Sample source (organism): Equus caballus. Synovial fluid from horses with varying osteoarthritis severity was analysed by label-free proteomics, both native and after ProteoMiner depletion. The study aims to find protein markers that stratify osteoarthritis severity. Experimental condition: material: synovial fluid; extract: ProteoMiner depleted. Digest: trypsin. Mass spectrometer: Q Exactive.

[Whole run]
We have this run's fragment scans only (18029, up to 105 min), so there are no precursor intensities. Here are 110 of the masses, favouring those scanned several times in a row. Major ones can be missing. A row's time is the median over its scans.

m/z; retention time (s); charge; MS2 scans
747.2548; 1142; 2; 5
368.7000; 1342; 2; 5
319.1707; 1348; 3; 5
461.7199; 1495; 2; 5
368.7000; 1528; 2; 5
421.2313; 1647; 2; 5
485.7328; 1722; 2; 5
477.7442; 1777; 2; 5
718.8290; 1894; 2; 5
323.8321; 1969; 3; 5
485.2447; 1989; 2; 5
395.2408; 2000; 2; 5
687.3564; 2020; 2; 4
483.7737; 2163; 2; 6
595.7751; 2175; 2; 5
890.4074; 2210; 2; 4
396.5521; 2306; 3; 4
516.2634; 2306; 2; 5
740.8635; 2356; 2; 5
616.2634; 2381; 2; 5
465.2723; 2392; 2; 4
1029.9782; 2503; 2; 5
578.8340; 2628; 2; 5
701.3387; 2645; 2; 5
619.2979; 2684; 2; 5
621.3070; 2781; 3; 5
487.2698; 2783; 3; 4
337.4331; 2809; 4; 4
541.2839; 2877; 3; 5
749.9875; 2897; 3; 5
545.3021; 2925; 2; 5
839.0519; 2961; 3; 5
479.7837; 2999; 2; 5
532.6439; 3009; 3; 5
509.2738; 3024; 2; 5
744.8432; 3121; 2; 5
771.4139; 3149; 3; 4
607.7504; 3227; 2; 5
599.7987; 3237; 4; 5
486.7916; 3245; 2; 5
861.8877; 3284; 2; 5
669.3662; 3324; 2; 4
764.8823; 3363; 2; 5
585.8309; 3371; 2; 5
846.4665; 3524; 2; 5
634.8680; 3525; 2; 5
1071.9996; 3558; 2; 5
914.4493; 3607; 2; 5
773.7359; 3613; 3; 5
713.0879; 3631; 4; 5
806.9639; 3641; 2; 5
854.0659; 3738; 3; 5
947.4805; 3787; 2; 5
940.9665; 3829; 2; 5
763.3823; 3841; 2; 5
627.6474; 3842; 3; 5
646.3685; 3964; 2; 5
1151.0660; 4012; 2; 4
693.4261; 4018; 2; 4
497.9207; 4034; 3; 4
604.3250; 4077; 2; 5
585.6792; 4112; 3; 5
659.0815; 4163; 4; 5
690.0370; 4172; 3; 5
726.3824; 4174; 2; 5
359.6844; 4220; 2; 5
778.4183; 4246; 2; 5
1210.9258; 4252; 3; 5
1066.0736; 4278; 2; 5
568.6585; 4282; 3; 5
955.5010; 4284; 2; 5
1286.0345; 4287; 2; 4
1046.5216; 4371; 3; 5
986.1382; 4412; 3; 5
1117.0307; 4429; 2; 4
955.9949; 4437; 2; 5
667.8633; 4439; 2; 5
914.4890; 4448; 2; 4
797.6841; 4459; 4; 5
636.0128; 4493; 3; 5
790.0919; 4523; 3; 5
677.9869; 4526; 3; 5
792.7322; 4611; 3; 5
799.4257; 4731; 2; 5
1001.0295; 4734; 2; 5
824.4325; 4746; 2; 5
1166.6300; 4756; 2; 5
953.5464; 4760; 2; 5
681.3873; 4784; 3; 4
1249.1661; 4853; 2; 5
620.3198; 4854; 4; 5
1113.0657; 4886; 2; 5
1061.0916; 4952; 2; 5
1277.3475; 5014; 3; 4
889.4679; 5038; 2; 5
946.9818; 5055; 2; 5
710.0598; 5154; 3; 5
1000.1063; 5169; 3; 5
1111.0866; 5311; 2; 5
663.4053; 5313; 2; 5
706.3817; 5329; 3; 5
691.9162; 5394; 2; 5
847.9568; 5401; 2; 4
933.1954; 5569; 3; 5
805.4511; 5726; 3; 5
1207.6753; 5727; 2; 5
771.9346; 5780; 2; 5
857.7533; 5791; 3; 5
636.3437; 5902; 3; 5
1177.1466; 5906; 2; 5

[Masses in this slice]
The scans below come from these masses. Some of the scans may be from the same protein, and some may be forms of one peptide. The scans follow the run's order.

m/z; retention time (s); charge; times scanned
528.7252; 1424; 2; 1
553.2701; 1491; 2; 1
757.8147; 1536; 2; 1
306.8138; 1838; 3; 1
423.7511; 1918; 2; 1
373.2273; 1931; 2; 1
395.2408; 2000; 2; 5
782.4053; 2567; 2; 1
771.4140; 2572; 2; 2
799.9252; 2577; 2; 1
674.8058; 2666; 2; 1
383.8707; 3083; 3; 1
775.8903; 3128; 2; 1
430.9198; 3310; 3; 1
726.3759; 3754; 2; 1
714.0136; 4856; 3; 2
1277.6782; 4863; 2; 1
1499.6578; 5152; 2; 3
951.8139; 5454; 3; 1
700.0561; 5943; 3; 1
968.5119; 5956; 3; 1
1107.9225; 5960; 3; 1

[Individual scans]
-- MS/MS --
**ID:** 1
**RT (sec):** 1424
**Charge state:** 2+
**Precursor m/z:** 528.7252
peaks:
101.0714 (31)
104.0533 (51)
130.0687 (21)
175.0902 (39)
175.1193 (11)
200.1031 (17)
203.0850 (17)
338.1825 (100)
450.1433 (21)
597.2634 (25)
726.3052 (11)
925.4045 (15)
Annotation:
- 175.1193: y1+
- 338.1825: y2+
- 597.2634: y5+
- 726.3052: y6+
- 925.4045: y8+
- 203.0850: b2+
- 175.0902: a2+
- 200.1031: int. AQ
- 101.0714: imm(Q)
- 104.0533: imm(M)
Interpretation: MAQESGDYR
Probability: 0.99

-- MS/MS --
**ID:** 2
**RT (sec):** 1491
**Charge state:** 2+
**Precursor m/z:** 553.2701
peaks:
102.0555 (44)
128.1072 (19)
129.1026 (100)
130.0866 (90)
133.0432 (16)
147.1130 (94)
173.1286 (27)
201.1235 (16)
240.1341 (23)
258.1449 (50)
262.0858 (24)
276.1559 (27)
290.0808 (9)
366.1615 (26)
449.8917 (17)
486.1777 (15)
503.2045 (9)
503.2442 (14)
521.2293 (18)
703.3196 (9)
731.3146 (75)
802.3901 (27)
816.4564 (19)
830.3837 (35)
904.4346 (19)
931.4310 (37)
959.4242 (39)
Annotation:
- 147.1130: y1+
- 276.1559: y2+
- 816.4564: y7+
- 290.0808: b2+
- 503.2045: b4+
- 731.3146: b6+
- 366.1615: b6++
- 830.3837: b7+
- 959.4242: b8+
- 129.1026: y1-H2O+
- 130.0866: y1-NH3+
- 258.1449: y2-H2O+
- 486.1777: b4-NH3+
- 133.0432: a1+
- 262.0858: a2+
- 703.3196: a6+
- 802.3901: a7+
- 931.4310: a8+
- 102.0555: imm(E)
Interpretation: C(+57.02)EGRVEVEK
Probability: 0.99

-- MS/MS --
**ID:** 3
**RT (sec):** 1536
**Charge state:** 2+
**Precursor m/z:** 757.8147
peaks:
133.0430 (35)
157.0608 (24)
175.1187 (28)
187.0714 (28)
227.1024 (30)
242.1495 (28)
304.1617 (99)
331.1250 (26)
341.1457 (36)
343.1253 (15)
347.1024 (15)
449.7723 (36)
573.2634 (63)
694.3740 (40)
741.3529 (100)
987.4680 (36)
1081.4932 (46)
Annotation:
- 175.1187: y1+
- 304.1617: y2+
- 573.2634: y5+
- 741.3529: y7+
- 1081.4932: y10+
- 187.0714: b2+
- 347.1024: b3+
- 227.1024: int. PE
- 341.1457: int. PEN
- 133.0430: imm(C(cam))
Interpretation: ADC(+57.02)SPENPAPGDER
Probability: 0.99

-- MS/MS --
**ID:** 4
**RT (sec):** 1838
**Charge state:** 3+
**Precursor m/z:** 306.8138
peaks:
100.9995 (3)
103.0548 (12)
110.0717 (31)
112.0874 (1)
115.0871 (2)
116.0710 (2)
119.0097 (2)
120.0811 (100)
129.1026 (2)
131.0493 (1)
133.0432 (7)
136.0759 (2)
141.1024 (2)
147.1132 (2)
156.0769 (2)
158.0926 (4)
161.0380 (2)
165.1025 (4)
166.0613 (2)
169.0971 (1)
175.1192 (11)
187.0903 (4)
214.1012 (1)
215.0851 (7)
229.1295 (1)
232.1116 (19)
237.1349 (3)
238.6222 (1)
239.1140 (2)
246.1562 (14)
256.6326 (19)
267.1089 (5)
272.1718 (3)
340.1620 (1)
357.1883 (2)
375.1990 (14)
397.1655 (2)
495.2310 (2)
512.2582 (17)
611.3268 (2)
Annotation:
- 175.1192: y1+
- 246.1562: y2+
- 375.1990: y3+
- 512.2582: y4+
- 256.6326: y4++
- 611.3268: y5+
- 158.0926: y1-NH3+
- 229.1295: y2-NH3+
- 357.1883: y3-H2O+
- 495.2310: y4-NH3+
- 237.1349: int. VH
- 239.1140: int. HE-CO
- 267.1089: int. HE
- 397.1655: int. C(+57.02)VH
- 110.0717: imm(H)
- 112.0874: imm(R-NH3)
- 120.0811: imm(F)
- 133.0432: imm(C(cam))
Interpretation: FC(+57.02)VHEAR
Probability: 0.99

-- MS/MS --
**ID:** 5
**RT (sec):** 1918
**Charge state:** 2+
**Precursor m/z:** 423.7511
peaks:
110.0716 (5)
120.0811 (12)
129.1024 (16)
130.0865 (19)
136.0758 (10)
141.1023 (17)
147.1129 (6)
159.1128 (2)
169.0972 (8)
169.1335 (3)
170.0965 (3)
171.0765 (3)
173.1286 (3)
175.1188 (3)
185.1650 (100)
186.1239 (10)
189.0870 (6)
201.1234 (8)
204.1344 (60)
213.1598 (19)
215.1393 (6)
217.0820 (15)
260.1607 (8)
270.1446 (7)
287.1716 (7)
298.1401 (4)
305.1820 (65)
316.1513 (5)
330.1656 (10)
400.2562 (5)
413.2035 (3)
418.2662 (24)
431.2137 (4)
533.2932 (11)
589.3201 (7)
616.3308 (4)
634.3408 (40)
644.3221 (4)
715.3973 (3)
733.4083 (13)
Annotation: no assignments
Interpretation: none found

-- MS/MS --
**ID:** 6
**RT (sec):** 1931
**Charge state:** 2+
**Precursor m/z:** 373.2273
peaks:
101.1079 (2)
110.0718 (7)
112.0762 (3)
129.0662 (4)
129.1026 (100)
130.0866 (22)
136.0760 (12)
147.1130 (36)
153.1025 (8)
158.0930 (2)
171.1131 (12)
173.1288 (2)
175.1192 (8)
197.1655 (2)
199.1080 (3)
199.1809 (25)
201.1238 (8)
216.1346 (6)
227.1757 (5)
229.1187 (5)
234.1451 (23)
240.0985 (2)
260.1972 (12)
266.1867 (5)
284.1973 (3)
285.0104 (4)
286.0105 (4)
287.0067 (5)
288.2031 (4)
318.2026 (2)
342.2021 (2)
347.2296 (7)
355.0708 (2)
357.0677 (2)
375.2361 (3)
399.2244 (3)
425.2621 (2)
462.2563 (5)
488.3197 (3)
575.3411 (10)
Annotation:
- 147.1130: y1+
- 234.1451: y2+
- 347.2296: y3+
- 462.2563: y4+
- 575.3411: y5+
- 171.1131: b2+
- 284.1973: b3+
- 399.2244: b4+
- 129.1026: y1-H2O+
- 130.0866: y1-NH3+
- 216.1346: y2-H2O+
- 153.1025: b2-H2O+
- 266.1867: b3-H2O+
- 342.2021: int. LDL
- 101.1079: imm(K)
Interpretation: IGLDLSK
Probability: 0.30
Other possibilities: LGLDLSK, probability 0.30; LGIDLSK, probability 0.30
These differ only by I and L, which have the same mass.

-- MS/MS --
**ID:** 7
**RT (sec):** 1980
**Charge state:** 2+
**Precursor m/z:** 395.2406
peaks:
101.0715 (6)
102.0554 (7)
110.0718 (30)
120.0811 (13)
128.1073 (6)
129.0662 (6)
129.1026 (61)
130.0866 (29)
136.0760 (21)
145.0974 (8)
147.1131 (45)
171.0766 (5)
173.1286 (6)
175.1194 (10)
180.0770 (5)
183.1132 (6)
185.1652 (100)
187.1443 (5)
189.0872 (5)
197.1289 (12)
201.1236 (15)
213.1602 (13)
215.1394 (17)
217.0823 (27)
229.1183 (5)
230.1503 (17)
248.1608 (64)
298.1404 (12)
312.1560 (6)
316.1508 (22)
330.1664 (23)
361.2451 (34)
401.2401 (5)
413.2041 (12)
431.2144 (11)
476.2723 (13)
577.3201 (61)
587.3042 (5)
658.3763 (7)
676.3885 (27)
Annotation:
- 147.1131: y1+
- 248.1608: y2+
- 361.2451: y3+
- 476.2723: y4+
- 577.3201: y5+
- 676.3885: y6+
- 213.1602: b2+
- 129.1026: y1-H2O+
- 130.0866: y1-NH3+
- 230.1503: y2-H2O+
- 658.3763: y6-H2O+
- 185.1652: a2+
- 173.1286: int. VT-CO
- 183.1132: int. VT-H2O
- 187.1443: int. LT-CO
- 189.0872: int. TD-CO
- 197.1289: int. LT-H2O
- 201.1236: int. VT
- 215.1394: int. LT
- 217.0823: int. TD
- 229.1183: int. DL
- 298.1404: int. VTD-H2O
- 312.1560: int. TDL-H2O
- 316.1508: int. VTD
- 330.1664: int. TDL
- 431.2144: int. TDLT
Interpretation: IVTDLTK
Probability: 0.50
Other possibilities: LVTDLTK, probability 0.50
These differ only by I and L, which have the same mass.

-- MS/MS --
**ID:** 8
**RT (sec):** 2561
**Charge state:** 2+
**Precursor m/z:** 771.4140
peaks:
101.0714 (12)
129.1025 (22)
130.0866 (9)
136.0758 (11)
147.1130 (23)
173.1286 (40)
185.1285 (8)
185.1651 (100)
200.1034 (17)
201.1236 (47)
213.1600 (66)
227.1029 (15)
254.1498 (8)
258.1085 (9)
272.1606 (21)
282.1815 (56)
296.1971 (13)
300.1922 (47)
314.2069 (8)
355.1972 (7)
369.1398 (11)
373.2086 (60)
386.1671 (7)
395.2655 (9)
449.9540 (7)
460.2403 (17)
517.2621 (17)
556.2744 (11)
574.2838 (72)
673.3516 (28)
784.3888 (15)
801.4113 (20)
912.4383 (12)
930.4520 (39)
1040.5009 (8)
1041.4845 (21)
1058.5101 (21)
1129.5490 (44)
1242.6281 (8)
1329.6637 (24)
Annotation:
- 147.1130: y1+
- 373.2086: y3+
- 460.2403: y4+
- 517.2621: y5+
- 574.2838: y6+
- 673.3516: y7+
- 801.4113: y8+
- 930.4520: y9+
- 1058.5101: y10+
- 1129.5490: y11+
- 1242.6281: y12+
- 1329.6637: y13+
- 213.1600: b2+
- 300.1922: b3+
- 129.1025: y1-H2O+
- 130.0866: y1-NH3+
- 355.1972: y3-H2O+
- 556.2744: y6-H2O+
- 784.3888: y8-NH3+
- 912.4383: y9-H2O+
- 1040.5009: y10-H2O+
- 1041.4845: y10-NH3+
- 282.1815: b3-H2O+
- 395.2655: b4-H2O+
- 185.1651: a2+
- 173.1286: int. LS-CO
- 185.1285: int. LA
- 200.1034: int. AQ
- 201.1236: int. LS
- 227.1029: int. PE
- 254.1498: int. SLA-H2O
- 258.1085: int. QE
- 272.1606: int. SLA
- 296.1971: int. LSL-H2O
- 314.2069: int. LSL
- 386.1671: int. QEQ
- 101.0714: imm(Q)
Interpretation: VLSLAQEQVGGSPEK
Probability: 0.99

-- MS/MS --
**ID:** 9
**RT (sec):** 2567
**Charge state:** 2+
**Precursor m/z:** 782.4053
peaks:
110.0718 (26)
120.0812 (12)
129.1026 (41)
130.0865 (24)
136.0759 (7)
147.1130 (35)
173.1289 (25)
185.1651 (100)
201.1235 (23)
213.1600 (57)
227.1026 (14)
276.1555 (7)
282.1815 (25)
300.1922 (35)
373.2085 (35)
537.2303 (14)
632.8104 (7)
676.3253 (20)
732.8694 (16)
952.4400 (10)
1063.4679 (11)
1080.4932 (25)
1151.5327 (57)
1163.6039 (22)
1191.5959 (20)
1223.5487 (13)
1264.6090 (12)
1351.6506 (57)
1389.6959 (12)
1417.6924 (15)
Relative to scan 8, the neutral mass is about 21.98 Da heavier. Recurring here: that scan's b2+, b3+, y1+ and y3+. Moved by the same mass: scan 8's y9+ to 952.4400, y10+ to 1080.4932, y11+ to 1151.5327, y12+ to 1264.6090, y13+ to 1351.6506.
Annotation:
- 147.1130: y1+
- 276.1555: y2+
- 373.2085: y3+
- 952.4400: y9+
- 1080.4932: y10+
- 1151.5327: y11+
- 1264.6090: y12+
- 632.8104: y12++
- 1351.6506: y13+
- 676.3253: y13++
- 732.8694: y14++
- 213.1600: b2+
- 300.1922: b3+
- 1191.5959: b12+
- 1417.6924: b14+
- 129.1026: y1-H2O+
- 130.0865: y1-NH3+
- 1063.4679: y10-NH3+
- 282.1815: b3-H2O+
- 185.1651: a2+
- 1163.6039: a12+
- 1389.6959: a14+
- 173.1289: int. LS-CO
- 201.1235: int. LS
- 227.1026: int. PE
Interpretation: VLSLAQEQVGGSPEK with a sodium ion in place of a proton (+21.982 Da); the site is not settled
Probability: 0.90

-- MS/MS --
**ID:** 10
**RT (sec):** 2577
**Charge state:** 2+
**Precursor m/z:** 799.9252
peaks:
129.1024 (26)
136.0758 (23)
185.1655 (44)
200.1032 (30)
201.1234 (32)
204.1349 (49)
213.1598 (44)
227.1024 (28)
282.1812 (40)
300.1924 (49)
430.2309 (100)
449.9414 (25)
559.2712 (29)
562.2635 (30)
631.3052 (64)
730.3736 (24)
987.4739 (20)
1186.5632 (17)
Compared with scan 8, this peptide measures about 57.02 Da heavier. Shared peaks include that scan's b2+ and b3+. Moved by the same mass: that scan's y3+ to 430.2309, y6+ to 631.3052, y7+ to 730.3736, y9+ to 987.4739, y11+ to 1186.5632.
Annotation:
- 430.2309: y3+
- 631.3052: y6+
- 730.3736: y7+
- 987.4739: y9+
- 1186.5632: y11+
- 213.1598: b2+
- 300.1924: b3+
- 129.1024: y1-H2O+
- 282.1812: b3-H2O+
- 185.1655: a2+
- 200.1032: int. AQ
- 201.1234: int. LS
Interpretation: VLSLAQEQVGGSPE(+57.02)K
Probability: 0.70

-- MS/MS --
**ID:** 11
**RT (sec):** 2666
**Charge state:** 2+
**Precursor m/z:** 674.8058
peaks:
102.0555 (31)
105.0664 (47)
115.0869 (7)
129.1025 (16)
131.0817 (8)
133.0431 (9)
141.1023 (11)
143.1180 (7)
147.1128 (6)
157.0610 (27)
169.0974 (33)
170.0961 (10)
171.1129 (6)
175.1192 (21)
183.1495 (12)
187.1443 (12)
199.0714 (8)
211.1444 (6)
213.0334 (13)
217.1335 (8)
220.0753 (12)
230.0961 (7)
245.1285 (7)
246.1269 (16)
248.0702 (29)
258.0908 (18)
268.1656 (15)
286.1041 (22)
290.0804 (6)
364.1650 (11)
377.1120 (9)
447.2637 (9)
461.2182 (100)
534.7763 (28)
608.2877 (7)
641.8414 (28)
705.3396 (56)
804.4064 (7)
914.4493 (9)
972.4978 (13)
Annotation:
- 147.1128: y1+
- 364.1650: y3+
- 461.2182: y4+
- 608.2877: y5+
- 705.3396: y6+
- 804.4064: y7+
- 972.4978: y9+
- 248.0702: b2+
- 377.1120: b3+
- 129.1025: y1-H2O+
- 220.0753: a2+
- 268.1656: int. PAV
- 102.0555: imm(E)
- 133.0431: imm(C(cam))
Interpretation: SC(+57.02)EPAVPFPC(+57.02)GK
Probability: 0.99

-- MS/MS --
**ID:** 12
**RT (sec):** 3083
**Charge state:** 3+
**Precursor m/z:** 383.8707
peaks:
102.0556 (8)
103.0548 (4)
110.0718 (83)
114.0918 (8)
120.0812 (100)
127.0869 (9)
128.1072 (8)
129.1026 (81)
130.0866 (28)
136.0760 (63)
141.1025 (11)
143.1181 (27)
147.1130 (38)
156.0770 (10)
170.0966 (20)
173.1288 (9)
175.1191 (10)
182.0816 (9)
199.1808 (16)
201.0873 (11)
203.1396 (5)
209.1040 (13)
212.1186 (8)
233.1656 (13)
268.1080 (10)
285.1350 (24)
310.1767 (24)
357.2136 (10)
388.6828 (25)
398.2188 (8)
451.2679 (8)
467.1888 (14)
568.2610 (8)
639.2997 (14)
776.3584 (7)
Annotation:
- 147.1130: y1+
- 310.1767: y2+
- 568.2610: y4+
- 639.2997: y5+
- 776.3584: y6+
- 388.6828: y6++
- 129.1026: y1-H2O+
- 130.0866: y1-NH3+
- 199.1808: a2+
- 201.0873: int. AE
- 209.1040: int. HA
- 285.1350: int. FH
- 398.2188: int. LFH
- 467.1888: int. HAEE
- 102.0556: imm(E)
- 110.0718: imm(H)
- 120.0812: imm(F)
- 136.0760: imm(Y)
Interpretation: LLFHAEEYK
Probability: 0.99

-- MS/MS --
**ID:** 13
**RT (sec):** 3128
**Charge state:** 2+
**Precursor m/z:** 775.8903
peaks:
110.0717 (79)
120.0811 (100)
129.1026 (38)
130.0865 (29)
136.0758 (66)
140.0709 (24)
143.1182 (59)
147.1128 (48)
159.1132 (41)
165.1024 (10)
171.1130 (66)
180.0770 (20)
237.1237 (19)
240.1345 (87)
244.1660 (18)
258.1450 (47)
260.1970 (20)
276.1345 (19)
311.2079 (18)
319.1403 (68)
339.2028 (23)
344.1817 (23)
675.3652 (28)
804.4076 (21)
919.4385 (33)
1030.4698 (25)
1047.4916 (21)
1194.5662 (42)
Annotation:
- 147.1128: y1+
- 260.1970: y2+
- 675.3652: y6+
- 804.4076: y7+
- 919.4385: y8+
- 1047.4916: y9+
- 1194.5662: y10+
- 171.1130: b2+
- 258.1450: b3+
- 129.1026: y1-H2O+
- 130.0865: y1-NH3+
- 1030.4698: y9-NH3+
- 240.1345: b3-H2O+
- 339.2028: b4-H2O+
- 143.1182: a2+
- 276.1345: int. FQ
- 120.0811: imm(F)
Interpretation: GLSVFQDEGTQELK
Probability: 0.99

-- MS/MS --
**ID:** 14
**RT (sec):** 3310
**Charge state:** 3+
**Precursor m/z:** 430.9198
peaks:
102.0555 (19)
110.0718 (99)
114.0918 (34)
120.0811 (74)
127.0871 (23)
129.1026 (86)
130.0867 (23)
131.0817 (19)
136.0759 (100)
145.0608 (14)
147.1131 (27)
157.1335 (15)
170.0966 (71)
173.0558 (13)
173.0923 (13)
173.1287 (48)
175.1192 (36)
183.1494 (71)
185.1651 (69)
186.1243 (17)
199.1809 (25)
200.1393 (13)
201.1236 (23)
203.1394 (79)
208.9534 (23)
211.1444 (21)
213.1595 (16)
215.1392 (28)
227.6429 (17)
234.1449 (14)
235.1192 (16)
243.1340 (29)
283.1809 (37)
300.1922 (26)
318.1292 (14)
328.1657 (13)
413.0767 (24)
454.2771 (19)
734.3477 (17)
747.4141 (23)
Annotation:
- 454.2771: y4+
- 227.6429: y4++
- 213.1595: b2+
- 114.0918: y1-H2O+
- 300.1922: y3-NH3+
- 185.1651: a2+
- 102.0555: imm(E)
- 110.0718: imm(H)
Interpretation: LVPLAEDVHGKL
Probability: 0.35

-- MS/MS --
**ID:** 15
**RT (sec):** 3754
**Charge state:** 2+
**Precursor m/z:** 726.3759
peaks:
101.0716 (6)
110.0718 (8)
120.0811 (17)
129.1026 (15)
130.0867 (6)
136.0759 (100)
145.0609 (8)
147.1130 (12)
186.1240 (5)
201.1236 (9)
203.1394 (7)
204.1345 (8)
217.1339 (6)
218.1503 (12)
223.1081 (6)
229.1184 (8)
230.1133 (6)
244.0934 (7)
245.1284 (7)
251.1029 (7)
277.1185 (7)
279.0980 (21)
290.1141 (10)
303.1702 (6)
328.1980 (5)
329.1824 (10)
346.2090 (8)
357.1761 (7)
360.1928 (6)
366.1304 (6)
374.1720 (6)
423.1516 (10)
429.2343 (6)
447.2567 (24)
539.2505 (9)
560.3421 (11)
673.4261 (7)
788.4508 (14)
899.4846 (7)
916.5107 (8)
Annotation:
- 147.1130: y1+
- 218.1503: y2+
- 346.2090: y3+
- 447.2567: y4+
- 560.3421: y5+
- 673.4261: y6+
- 788.4508: y7+
- 916.5107: y8+
- 145.0609: b2+
- 423.1516: b4+
- 129.1026: y1-H2O+
- 130.0867: y1-NH3+
- 201.1236: y2-NH3+
- 328.1980: y3-H2O+
- 329.1824: y3-NH3+
- 899.4846: y8-NH3+
- 290.1141: b3-H2O+
- 223.1081: int. SY-CO
- 229.1184: int. DL
- 230.1133: int. TQ
- 244.0934: int. QD
- 251.1029: int. SY
- 279.0980: int. YD
- 357.1761: int. DLQ
- 366.1304: int. SYD
- 101.0716: imm(Q)
- 136.0759: imm(Y)
Interpretation: GSYDLQDLLTQAK
Probability: 0.99

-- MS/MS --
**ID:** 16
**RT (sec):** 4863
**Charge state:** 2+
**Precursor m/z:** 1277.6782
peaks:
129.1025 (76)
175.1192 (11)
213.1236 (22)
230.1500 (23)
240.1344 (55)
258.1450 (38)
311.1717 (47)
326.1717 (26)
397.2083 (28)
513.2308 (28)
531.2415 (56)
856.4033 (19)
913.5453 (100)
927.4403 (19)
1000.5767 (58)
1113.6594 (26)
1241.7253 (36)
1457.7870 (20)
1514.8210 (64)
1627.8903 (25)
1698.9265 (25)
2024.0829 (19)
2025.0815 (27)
Annotation:
- 175.1192: y1+
- 913.5453: y9+
- 1000.5767: y10+
- 1113.6594: y11+
- 1241.7253: y13+
- 1457.7870: y15+
- 1514.8210: y16+
- 1627.8903: y17+
- 1698.9265: y18+
- 2024.0829: y21+
- 258.1450: b2+
- 531.2415: b5+
- 856.4033: b8+
- 927.4403: b9+
- 240.1344: b2-H2O+
- 311.1717: b3-H2O+
- 513.2308: b5-H2O+
- 129.1025: a1+
- 230.1500: a2+
- 326.1717: int. DPL
- 397.2083: int. PLDA
- 2025.0815: y21+ M+1
Interpretation: (+57.02)-VTASDPLDALGSEGALSPGGLTSLLR
Probability: 0.40

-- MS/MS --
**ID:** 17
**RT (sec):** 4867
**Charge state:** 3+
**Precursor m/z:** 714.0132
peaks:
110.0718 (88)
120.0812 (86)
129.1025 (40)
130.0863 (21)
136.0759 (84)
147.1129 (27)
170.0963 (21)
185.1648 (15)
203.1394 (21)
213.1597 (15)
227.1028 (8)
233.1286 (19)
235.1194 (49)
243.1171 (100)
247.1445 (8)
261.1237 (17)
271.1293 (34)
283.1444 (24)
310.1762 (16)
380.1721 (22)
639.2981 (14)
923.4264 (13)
Compared with scan 12, this peptide measures about 990.43 Da heavier. The peaks in common include scan 12's y1+, y2+ and y5+.
Annotation:
- 147.1129: y1+
- 310.1762: y2+
- 639.2981: y5+
- 923.4264: y7+
- 235.1194: b2+
- 129.1025: y1-H2O+
- 130.0863: y1-NH3+
- 380.1721: b3-H2O+
- 227.1028: int. PE
- 233.1286: int. PY-CO
- 261.1237: int. PY
- 110.0718: imm(H)
- 120.0812: imm(F)
- 136.0759: imm(Y)
Interpretation: HPYFYGPELLFHAEEYK
Probability: 0.90

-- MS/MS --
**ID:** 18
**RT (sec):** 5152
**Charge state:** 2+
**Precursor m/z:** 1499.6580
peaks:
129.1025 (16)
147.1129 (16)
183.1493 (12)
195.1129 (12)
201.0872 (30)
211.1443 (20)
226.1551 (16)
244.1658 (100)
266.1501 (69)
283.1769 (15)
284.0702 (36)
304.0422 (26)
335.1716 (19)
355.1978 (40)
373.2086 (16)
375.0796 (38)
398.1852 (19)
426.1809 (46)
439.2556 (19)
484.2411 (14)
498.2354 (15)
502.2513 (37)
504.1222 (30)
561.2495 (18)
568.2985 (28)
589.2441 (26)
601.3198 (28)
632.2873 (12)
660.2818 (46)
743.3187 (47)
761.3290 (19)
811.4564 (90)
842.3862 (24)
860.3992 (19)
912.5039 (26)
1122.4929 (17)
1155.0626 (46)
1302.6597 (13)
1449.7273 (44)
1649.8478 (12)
Annotation: no assignments
Interpretation: unassigned

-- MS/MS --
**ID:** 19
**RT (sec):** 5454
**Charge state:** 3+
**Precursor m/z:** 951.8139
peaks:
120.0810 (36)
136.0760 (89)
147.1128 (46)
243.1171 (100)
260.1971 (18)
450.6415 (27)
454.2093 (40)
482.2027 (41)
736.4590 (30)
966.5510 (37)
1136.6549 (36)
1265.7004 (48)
Annotation:
- 147.1128: y1+
- 260.1971: y2+
- 736.4590: y6+
- 966.5510: y8+
- 1136.6549: y10+
- 1265.7004: y11+
- 482.2027: b5+
- 454.2093: a5+
- 120.0810: imm(F)
- 136.0760: imm(Y)
Interpretation: YGGGFYSTQDTINAIEGLTEYSLLIK
Probability: 0.90

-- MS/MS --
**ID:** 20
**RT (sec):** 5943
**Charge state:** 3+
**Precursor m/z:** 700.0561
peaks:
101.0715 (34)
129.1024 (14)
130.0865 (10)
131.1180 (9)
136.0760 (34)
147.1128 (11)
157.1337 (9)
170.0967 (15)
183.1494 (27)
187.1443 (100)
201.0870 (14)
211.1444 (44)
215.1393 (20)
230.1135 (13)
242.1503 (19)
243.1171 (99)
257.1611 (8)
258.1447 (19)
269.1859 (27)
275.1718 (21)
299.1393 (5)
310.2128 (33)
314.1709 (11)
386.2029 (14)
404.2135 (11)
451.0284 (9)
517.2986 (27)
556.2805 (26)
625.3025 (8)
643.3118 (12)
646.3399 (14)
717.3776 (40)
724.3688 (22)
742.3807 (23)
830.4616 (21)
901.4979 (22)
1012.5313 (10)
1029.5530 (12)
Annotation:
- 147.1128: y1+
- 275.1718: y2+
- 404.2135: y3+
- 517.2986: y4+
- 646.3399: y5+
- 717.3776: y6+
- 830.4616: y7+
- 901.4979: y8+
- 1029.5530: y9+
- 215.1393: b2+
- 129.1024: y1-H2O+
- 130.0865: y1-NH3+
- 257.1611: y2-H2O+
- 258.1447: y2-NH3+
- 386.2029: y3-H2O+
- 1012.5313: y9-NH3+
- 187.1443: a2+
- 183.1494: int. LP-CO
- 201.0870: int. AE
- 211.1444: int. LP
- 242.1503: int. IQ
- 310.2128: int. PLV
- 314.1709: int. LAE
- 556.2805: int. PLVMD
- 643.3118: int. PLVMDS
- 101.0715: imm(Q)
Interpretation: TLPLVMDSVIQALAELEQK
Probability: 0.99

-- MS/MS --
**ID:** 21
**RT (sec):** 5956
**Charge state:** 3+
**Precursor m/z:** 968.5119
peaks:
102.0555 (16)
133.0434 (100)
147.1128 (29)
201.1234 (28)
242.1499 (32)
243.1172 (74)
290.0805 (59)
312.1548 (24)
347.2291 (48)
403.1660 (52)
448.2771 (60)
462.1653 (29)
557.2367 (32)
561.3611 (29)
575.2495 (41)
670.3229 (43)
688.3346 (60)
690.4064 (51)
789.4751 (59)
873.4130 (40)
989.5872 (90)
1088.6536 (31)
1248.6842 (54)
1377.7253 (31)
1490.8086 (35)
Annotation:
- 147.1128: y1+
- 347.2291: y3+
- 448.2771: y4+
- 561.3611: y5+
- 690.4064: y6+
- 789.4751: y7+
- 989.5872: y9+
- 1088.6536: y10+
- 1248.6842: y11+
- 1377.7253: y12+
- 1490.8086: y13+
- 462.1653: b4+
- 575.2495: b5+
- 688.3346: b6+
- 873.4130: b8+
- 557.2367: b5-H2O+
- 670.3229: b6-H2O+
- 201.1234: int. SL
- 242.1499: int. QL
- 290.0805: int. C(+57.02)E
- 403.1660: int. C(+57.02)EL
- 102.0555: imm(E)
- 133.0434: imm(C(cam))
Interpretation: TAC(+57.02)ELLGQLQAEVLEC(+57.02)VSLVELTSLK
Probability: 0.99

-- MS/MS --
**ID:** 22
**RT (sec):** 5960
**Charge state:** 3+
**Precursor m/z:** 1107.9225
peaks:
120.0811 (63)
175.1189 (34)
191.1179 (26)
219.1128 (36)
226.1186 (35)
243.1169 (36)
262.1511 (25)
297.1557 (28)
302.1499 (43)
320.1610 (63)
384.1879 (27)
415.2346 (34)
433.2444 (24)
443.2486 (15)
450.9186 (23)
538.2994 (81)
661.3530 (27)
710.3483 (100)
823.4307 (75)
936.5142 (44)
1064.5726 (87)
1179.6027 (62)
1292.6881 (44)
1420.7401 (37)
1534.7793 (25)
Annotation:
- 175.1189: y1+
- 262.1511: y2+
- 538.2994: y4+
- 710.3483: y6+
- 823.4307: y7+
- 936.5142: y8+
- 1064.5726: y10+
- 1179.6027: y11+
- 1292.6881: y12+
- 1420.7401: y14+
- 1534.7793: y15+
- 219.1128: b2+
- 320.1610: b3+
- 433.2444: b4+
- 661.3530: b6+
- 302.1499: b3-H2O+
- 415.2346: b4-H2O+
- 191.1179: a2+
- 226.1186: int. PQ
- 297.1557: int. PQA
- 384.1879: int. PQAS
- 443.2486: int. TLLD
- 120.0811: imm(F)
Interpretation: AFTLLDPQASPLTTAFLNGALDGALLGDYLSR
Probability: 0.90

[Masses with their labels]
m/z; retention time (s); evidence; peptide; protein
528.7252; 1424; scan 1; MAQESGDYR; C4a anaphylatoxin (A0A9L0R7H5)
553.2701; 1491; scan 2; C(+57.02)EGRVEVEK; CD5L
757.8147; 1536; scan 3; ADC(+57.02)SPENPAPGDER; WARS1
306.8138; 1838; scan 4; FC(+57.02)VHEAR; PROC
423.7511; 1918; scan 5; no label; -
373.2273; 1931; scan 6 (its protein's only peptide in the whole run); IGLDLSK (I or L uncertain); HIC2 (rests on one peptide)
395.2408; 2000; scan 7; IVTDLTK (I or L uncertain); ALB
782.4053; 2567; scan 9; VLSLAQEQVGGSPEK and a sodium ion in place of a proton (+21.982 Da), position not fixed by the fragments; C4a anaphylatoxin (A0A9L0R7H5)
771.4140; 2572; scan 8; VLSLAQEQVGGSPEK; C4a anaphylatoxin (A0A9L0R7H5)
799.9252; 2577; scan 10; VLSLAQEQVGGSPE(+57.02)K (uncertain); C4a anaphylatoxin (A0A9L0R7H5), if the peptide is right
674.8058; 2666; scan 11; SC(+57.02)EPAVPFPC(+57.02)GK; Coagulation factor IX (F6RFT9)
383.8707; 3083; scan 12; LLFHAEEYK; ALB
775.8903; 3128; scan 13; GLSVFQDEGTQELK; C4a anaphylatoxin (A0A9L0R7H5)
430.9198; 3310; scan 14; LVPLAEDVHGKL (only a guess); APOA4, if the peptide is right
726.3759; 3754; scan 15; GSYDLQDLLTQAK; AGT
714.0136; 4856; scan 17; HPYFYGPELLFHAEEYK; ALB
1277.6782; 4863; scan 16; (+57.02)-VTASDPLDALGSEGALSPGGLTSLLR (only a guess); C4a anaphylatoxin (A0A9L0R7H5), if the peptide is right
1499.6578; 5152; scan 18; no label; -
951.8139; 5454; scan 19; YGGGFYSTQDTINAIEGLTEYSLLIK; Complement C5 (A0A9L0RMF3)
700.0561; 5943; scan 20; TLPLVMDSVIQALAELEQK; Peptidoglycan recognition protein 2 (A0A3Q2HAH3)
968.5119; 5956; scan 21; TAC(+57.02)ELLGQLQAEVLEC(+57.02)VSLVELTSLK; APRT
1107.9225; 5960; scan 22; AFTLLDPQASPLTTAFLNGALDGALLGDYLSR; Peptidoglycan recognition protein 2 (A0A3Q2HAH3)

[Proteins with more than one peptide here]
- Scans 1, 8, 9 and 13: 3 peptides of C4a anaphylatoxin (LOC100059239, A0A9L0R7H5). These scans cover residues 1085-1099, 1152-1165 and 1220-1228 of its 1744 residues. Scans 10 and 16 may belong here too.
- Scans 7, 12 and 17: 3 peptides of Albumin (ALB, P35747). These scans cover residues 169-185 and 257-263 of its 607 residues.
- Scans 20 and 22: 2 peptides of Peptidoglycan recognition protein 2 (A0A3Q2HAH3). These scans cover residues 20-38 and 209-240 of its 390 residues.